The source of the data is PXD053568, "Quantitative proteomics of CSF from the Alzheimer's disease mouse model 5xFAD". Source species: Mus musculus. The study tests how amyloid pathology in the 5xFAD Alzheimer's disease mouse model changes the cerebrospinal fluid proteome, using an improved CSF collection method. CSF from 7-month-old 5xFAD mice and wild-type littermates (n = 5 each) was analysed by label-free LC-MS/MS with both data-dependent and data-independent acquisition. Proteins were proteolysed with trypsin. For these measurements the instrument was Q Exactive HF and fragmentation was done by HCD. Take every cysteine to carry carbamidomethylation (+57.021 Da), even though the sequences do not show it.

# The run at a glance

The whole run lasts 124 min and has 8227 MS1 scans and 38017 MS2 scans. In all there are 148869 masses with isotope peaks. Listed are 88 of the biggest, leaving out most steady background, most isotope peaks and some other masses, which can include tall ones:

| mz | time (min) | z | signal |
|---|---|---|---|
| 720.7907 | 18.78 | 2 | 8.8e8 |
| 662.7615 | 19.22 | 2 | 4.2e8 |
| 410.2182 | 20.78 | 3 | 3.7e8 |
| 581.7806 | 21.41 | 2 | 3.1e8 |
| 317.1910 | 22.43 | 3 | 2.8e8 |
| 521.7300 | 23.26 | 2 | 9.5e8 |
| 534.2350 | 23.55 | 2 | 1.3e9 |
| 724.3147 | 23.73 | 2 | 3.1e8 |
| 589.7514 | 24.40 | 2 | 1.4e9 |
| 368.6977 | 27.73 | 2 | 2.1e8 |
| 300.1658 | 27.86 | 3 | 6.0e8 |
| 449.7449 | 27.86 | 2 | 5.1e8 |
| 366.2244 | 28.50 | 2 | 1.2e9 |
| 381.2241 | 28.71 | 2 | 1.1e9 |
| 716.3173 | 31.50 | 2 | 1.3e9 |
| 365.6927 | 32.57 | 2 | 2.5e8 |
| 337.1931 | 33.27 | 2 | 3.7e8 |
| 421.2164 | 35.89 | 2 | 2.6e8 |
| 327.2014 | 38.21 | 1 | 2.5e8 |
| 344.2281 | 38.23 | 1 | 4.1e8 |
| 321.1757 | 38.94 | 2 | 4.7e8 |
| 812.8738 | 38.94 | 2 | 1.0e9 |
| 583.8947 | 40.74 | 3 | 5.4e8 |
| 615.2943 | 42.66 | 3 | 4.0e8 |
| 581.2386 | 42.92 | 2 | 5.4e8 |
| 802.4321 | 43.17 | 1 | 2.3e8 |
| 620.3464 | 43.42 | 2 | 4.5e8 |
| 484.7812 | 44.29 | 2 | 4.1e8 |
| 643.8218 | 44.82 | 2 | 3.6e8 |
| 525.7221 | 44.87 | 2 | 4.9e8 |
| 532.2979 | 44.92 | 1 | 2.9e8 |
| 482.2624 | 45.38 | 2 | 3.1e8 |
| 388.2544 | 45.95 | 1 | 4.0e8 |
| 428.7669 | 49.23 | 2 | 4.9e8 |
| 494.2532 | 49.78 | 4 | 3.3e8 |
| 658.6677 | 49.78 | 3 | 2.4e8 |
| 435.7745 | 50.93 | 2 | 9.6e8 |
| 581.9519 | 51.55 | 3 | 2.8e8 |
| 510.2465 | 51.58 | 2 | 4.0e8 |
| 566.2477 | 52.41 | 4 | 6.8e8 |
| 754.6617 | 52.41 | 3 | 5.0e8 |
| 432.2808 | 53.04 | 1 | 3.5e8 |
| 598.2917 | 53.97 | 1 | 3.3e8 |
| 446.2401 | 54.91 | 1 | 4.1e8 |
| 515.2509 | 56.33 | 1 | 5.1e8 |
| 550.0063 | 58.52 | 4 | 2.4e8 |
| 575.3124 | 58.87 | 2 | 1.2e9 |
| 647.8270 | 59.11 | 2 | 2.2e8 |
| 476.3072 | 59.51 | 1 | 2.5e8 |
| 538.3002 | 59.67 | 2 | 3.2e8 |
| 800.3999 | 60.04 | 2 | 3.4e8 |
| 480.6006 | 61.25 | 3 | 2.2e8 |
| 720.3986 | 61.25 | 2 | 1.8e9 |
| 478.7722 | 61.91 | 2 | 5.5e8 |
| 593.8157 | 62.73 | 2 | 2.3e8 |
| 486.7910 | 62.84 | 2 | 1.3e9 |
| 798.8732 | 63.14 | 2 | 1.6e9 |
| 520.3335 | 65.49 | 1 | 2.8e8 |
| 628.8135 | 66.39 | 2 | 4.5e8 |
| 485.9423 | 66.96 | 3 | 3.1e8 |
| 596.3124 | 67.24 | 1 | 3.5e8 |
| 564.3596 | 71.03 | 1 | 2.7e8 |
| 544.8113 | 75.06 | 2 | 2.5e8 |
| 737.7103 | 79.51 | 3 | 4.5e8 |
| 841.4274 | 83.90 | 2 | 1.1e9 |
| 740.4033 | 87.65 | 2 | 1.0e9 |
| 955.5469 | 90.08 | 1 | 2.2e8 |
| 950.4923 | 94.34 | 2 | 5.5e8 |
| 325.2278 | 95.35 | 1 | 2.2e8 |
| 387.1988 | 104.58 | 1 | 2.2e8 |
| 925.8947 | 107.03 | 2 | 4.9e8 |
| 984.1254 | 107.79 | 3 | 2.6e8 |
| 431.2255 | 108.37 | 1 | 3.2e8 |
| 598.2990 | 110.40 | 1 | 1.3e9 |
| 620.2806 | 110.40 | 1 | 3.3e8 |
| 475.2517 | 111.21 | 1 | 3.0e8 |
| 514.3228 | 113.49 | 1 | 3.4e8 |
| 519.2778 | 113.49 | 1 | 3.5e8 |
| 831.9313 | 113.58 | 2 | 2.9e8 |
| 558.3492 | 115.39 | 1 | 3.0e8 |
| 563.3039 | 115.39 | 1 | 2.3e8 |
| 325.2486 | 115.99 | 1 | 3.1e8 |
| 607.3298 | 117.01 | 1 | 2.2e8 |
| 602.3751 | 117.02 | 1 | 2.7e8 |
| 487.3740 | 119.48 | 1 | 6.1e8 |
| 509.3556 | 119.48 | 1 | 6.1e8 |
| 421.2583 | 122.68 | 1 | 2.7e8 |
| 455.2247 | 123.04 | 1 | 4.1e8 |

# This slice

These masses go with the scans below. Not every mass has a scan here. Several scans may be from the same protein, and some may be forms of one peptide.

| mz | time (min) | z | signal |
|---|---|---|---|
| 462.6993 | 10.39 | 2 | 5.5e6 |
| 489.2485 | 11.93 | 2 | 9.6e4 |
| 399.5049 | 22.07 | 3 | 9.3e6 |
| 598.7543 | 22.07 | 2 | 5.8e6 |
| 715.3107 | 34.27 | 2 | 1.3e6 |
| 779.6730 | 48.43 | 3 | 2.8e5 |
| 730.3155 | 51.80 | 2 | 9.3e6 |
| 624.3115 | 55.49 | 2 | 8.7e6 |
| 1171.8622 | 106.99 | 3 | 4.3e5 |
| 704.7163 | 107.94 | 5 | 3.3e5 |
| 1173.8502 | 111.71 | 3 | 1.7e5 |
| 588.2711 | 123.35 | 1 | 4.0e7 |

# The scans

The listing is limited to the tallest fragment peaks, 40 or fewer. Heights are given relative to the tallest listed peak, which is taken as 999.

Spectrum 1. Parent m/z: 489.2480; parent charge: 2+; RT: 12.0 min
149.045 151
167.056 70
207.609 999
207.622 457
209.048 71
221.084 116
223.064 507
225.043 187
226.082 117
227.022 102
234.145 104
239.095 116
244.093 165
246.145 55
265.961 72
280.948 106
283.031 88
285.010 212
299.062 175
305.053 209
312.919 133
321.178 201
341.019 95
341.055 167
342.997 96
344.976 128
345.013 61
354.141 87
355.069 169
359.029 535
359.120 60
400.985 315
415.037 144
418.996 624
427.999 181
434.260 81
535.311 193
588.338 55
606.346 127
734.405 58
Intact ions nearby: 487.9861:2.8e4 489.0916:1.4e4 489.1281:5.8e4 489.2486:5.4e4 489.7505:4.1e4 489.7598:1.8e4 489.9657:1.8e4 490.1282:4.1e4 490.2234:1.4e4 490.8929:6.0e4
Peak labels: 226.082 b2-H2O; 234.145 y2; 244.093 b2; 321.178 y3; 354.141 b3-H2O; 434.260 y4; 535.311 y5; 588.338 y6-H2O; 606.346 y6; 734.405 y7
Proposed sequence: ENQATISSK
Match probability: 0.99

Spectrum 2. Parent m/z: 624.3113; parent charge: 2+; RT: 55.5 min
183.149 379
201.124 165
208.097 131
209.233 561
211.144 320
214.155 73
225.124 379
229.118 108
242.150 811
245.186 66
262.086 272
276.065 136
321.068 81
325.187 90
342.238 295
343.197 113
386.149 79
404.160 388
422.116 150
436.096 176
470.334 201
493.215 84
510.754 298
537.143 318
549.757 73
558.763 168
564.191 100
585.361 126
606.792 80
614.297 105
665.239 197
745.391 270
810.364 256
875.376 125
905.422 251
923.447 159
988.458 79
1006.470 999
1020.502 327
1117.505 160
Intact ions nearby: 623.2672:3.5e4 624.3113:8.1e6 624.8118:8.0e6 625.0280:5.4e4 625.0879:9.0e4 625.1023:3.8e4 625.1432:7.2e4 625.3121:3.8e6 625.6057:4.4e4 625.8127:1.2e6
Peak labels: 183.149 int(PL-CO); 211.144 int(PL); 214.155 a2; 225.124 b2-NH3; 242.150 b2; 245.186 y2; 262.086 int(TC); 276.065 int(CD); 321.068 int(CC); 325.187 b3-H2O; 342.238 y3; 343.197 b3; 404.160 int(CDK); 422.116 int(TCC); 436.096 int(CCD); 470.334 y4; 493.215 b8-H2O²⁺; 537.143 int(TCCD); 549.757 b9-H2O²⁺; 558.763 b9²⁺; 564.191 int(CCDK); 585.361 y5; 745.391 y6; 905.422 y7; 988.458 y8-H2O; 1006.470 y8; 1117.505 y9-NH3
Proposed sequence: LQTCCDKPLL
Match probability: 0.99

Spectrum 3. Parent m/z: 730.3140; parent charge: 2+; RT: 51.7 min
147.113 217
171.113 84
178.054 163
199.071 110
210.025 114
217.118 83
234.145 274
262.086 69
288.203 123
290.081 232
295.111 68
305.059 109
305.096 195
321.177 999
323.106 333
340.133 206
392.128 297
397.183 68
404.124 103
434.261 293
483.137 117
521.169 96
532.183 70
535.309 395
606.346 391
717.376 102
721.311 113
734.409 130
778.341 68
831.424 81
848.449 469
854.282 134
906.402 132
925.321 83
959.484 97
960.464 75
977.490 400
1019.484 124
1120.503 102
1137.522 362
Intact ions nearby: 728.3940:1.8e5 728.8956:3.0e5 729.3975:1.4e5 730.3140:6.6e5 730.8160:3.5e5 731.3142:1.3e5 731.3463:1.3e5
Against scan 1, the neutral mass is about 482.13 Da heavier. The peaks in common include scan 1's y2, y3, y4, y5, y6 and y7.
Peak labels: 147.113 y1; 217.118 y2-NH3; 234.145 y2; 262.086 int(CE-CO); 290.081 int(CE); 295.111 a2; 305.096 b2-H2O; 321.177 y3; 323.106 b2; 404.124 int(CEN); 434.261 y4; 483.137 b3; 532.183 int(CENQ); 535.309 y5; 606.346 y6; 717.376 y7-NH3; 721.311 prec-H2O²⁺; 734.409 y7; 831.424 y8-NH3; 848.449 y8; 854.282 b6; 925.321 b7; 959.484 y9-H2O; 960.464 y9-NH3; 977.490 y9; 1120.503 y10-NH3; 1137.522 y10
Proposed sequence: (fo)-YMCENQATISSK
Match probability: 0.85

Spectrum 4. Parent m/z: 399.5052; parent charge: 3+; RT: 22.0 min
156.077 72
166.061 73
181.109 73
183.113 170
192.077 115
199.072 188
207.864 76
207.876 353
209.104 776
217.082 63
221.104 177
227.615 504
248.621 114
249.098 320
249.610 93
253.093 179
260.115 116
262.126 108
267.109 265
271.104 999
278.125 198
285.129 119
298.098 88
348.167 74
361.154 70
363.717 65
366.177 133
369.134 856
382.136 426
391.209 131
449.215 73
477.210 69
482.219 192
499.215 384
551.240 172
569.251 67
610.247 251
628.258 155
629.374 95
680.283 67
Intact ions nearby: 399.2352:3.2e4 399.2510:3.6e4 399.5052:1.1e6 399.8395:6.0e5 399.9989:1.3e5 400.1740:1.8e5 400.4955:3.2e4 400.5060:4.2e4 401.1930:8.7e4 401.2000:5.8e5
Peak labels: 181.109 a2; 199.072 int(SE-H2O); 209.104 b2; 217.082 int(SE); 249.098 int(EH-H2O); 253.093 y2-H2O; 267.109 int(EH); 271.104 y2; 285.129 b5²⁺; 298.098 int(HC); 348.167 int(VEH-H2O); 361.154 int(CLS); 366.177 int(VEH); 369.134 b3; 382.136 y3-H2O; 482.219 b4; 499.215 y4; 551.240 b5-H2O; 569.251 b5; 610.247 y5-H2O; 628.258 y5; 680.283 b6-H2O
Proposed sequence: AHCLSEVEHD
Match probability: 0.99

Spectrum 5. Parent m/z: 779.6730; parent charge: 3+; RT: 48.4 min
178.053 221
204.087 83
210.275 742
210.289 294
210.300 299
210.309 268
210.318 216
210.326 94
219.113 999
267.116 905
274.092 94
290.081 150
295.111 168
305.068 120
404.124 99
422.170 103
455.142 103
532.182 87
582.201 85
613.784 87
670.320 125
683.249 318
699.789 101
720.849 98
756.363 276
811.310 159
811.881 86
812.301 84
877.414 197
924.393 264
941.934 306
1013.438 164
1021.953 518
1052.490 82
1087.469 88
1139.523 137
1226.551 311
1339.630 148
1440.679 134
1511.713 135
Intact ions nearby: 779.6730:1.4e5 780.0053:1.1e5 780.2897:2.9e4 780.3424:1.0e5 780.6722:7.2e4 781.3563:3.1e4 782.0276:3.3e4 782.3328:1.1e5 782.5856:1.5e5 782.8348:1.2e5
Peak labels: 267.116 a2; 290.081 int(CE); 295.111 b2; 404.124 int(CEN); 422.170 y3; 455.142 b3; 532.182 int(CENQ); 582.201 y4; 613.784 y10²⁺; 670.320 y11²⁺; 683.249 y5; 720.849 y12²⁺; 756.363 y13²⁺; 811.310 y6; 811.881 y14-NH3²⁺; 877.414 y15²⁺; 924.393 y7; 941.934 y16²⁺; 1013.438 y17-NH3²⁺; 1021.953 y17²⁺; 1052.490 y8; 1087.469 y18²⁺; 1139.523 y9; 1226.551 y10; 1339.630 y11; 1440.679 y12; 1511.713 y13
Proposed sequence: YMCENQATISSKLQTCCDK
Match probability: 0.99

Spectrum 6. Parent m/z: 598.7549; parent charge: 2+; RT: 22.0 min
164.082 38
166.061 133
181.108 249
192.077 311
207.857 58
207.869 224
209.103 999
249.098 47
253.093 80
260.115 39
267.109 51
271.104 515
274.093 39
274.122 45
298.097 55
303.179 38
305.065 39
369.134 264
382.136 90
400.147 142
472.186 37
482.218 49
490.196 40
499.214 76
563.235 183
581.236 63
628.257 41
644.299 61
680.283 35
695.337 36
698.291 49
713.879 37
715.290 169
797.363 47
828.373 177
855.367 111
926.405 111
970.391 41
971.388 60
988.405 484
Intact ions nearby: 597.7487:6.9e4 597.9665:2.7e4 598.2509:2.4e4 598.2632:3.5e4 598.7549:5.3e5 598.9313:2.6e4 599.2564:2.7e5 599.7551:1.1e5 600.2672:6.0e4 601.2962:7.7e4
The same neutral mass as scan 4, in a different charge state and at about the same time. Recurring here: that scan's b2, b3, b4, y2, y4 and y5.
Peak labels: 181.108 a2; 209.103 b2; 249.098 int(EH-H2O); 253.093 y2-H2O; 267.109 int(EH); 271.104 y2; 274.122 int(CL); 298.097 int(HC); 369.134 b3; 382.136 y3-H2O; 400.147 y3; 482.218 b4; 490.196 int(CLSE); 499.214 y4; 563.235 y9²⁺; 628.257 y5; 680.283 b6-H2O; 698.291 b6; 715.290 y6; 797.363 b7; 828.373 y7; 926.405 b8; 970.391 y8-H2O; 988.405 y8
Proposed sequence: AHCLSEVEHD
Match probability: 0.99

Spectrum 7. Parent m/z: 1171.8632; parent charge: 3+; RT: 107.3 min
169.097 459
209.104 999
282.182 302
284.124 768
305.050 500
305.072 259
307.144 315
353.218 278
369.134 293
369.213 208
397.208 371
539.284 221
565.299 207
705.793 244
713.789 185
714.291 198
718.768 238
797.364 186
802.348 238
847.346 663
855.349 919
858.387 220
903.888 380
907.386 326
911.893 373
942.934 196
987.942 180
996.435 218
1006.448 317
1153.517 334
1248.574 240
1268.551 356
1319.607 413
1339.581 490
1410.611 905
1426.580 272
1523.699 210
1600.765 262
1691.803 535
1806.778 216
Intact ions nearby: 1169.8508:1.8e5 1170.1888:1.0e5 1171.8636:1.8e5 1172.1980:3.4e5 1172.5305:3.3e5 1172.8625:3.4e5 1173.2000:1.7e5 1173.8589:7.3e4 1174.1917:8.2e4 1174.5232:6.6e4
Relative to scan 6, the neutral mass is about 2317.07 Da heavier. The peaks in common include that scan's b2, b3 and b7.
Peak labels: 169.097 int(PA); 209.104 b2; 282.182 int(LPA); 284.124 int(PAD); 307.144 y2; 353.218 int(PAIA); 369.134 b3; 397.208 int(PADL); 539.284 int(PAIAAD); 565.299 int(PADLPA); 713.789 b12²⁺; 714.291 b12²⁺ 13C; 797.364 b7; 855.349 b15²⁺; 907.386 y7; 911.893 b16²⁺; 1006.448 y8; 1153.517 y9; 1268.551 y10; 1339.581 y11; 1410.611 y12; 1426.580 b12; 1523.699 y13; 1691.803 y15
Proposed sequence: AHCLSEVEHDTM(ox)PADLPAIAADFVEDQEVCK
Match probability: 0.90

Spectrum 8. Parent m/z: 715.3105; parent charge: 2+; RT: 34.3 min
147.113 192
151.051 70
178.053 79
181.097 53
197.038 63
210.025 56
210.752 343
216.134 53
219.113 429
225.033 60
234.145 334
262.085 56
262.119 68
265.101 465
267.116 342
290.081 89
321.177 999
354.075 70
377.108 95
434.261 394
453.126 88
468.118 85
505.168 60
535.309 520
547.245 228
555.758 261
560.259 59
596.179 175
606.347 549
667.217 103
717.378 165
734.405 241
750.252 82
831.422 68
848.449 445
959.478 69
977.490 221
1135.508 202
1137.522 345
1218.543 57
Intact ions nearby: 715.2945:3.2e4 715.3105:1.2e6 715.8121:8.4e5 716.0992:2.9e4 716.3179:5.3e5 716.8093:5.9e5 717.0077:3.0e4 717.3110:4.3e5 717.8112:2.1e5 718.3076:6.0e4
Peak labels: none made
Proposed sequence: no confident match

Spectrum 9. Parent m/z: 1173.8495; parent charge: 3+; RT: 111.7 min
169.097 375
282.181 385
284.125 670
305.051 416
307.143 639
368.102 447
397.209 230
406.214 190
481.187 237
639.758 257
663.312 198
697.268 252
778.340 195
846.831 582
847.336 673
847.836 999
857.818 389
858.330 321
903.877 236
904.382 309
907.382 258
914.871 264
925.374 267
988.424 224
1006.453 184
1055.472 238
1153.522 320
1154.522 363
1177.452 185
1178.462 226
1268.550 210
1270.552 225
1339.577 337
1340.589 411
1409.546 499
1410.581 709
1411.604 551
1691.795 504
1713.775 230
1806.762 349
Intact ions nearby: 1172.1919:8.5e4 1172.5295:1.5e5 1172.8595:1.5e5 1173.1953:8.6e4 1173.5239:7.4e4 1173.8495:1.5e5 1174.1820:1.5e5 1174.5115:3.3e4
Peak labels: none made
Proposed sequence: not identified

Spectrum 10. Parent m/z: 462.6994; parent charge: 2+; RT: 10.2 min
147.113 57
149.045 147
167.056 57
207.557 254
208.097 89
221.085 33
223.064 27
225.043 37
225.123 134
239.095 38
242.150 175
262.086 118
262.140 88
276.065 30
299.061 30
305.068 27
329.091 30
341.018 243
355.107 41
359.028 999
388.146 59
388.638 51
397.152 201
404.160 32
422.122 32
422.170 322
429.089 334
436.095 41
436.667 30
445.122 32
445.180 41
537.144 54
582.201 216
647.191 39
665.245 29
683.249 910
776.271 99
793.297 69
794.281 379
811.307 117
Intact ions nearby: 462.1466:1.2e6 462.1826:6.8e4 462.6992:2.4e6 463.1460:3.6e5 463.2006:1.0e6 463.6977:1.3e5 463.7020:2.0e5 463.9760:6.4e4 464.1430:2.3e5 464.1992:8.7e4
Compared with scan 2, the neutral mass is about 323.22 Da lighter. The peaks in common include scan 2's b2. Moved by the same mass: that scan's y4 to 147.113 (y1 here), y5 to 262.140 (y2 here), y6 to 422.170 (y3 here), y7 to 582.201 (y4 here), y8 to 683.249 (y5 here).
Peak labels: 147.113 y1; 225.123 b2-NH3; 242.150 b2; 262.086 int(TC); 262.140 y2; 276.065 int(CD); 397.152 y6-H2O²⁺; 404.160 y3-H2O; 422.170 y3; 436.095 int(CCD); 537.144 int(TCCD); 582.201 y4; 683.249 y5; 793.297 y6-H2O; 794.281 y6-NH3; 811.307 y6
Proposed sequence: LQTCCDK
Match probability: 0.99

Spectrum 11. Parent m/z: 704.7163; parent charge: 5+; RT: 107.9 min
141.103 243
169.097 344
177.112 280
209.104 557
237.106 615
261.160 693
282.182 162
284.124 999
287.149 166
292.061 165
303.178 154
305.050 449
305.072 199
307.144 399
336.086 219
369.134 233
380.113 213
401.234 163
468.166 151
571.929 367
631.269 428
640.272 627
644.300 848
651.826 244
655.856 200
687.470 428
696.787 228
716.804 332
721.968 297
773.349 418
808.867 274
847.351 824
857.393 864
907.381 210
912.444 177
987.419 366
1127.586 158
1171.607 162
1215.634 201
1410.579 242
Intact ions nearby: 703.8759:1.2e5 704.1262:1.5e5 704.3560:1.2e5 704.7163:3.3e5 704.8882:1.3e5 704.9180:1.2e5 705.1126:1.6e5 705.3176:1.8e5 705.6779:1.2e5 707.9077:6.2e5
Peak labels: 209.104 b2; 282.182 int(LPA); 284.124 int(PAD); 307.144 y2; 369.134 b3; 631.269 b11-H2O²⁺; 640.272 b11²⁺; 696.787 b12-H2O²⁺; 716.804 y12²⁺; 773.349 y13²⁺; 808.867 y14²⁺; 847.351 b15²⁺; 857.393 y15²⁺; 907.381 y7; 1410.579 b12
Proposed sequence: AHCLSEVEHDTMPADLPAIAADFVEDQEVCK plus a sodium ion in place of a proton (+21.982 Da), site not determined
Match probability: 0.40

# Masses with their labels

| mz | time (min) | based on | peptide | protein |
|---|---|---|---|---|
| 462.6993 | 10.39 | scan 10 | LQTCCDK | Alb |
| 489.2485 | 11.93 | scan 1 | ENQATISSK | Alb |
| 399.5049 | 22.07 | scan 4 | AHCLSEVEHD | Alb |
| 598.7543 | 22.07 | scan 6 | AHCLSEVEHD | Alb |
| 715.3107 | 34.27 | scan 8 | no label | - |
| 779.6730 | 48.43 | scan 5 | YMCENQATISSKLQTCCDK | Alb |
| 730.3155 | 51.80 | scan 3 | (fo)-YMCENQATISSK | Alb |
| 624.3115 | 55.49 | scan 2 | LQTCCDKPLL | Alb |
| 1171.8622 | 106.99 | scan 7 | AHCLSEVEHDTM(ox)PADLPAIAADFVEDQEVCK | Alb |
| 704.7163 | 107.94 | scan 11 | AHCLSEVEHDTMPADLPAIAADFVEDQEVCK plus a sodium ion in place of a proton (+21.982 Da), site not determined (only a guess) | Alb, if the peptide is right |
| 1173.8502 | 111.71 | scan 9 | no label | - |
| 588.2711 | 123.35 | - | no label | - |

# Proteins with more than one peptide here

- Scans 1, 2, 3, 4, 5, 6, 7 and 10: 7 peptides of Albumin (Alb, P07724). These scans cover residues 287-308 and 311-341 of its 608 residues. Scan 11 may belong here too.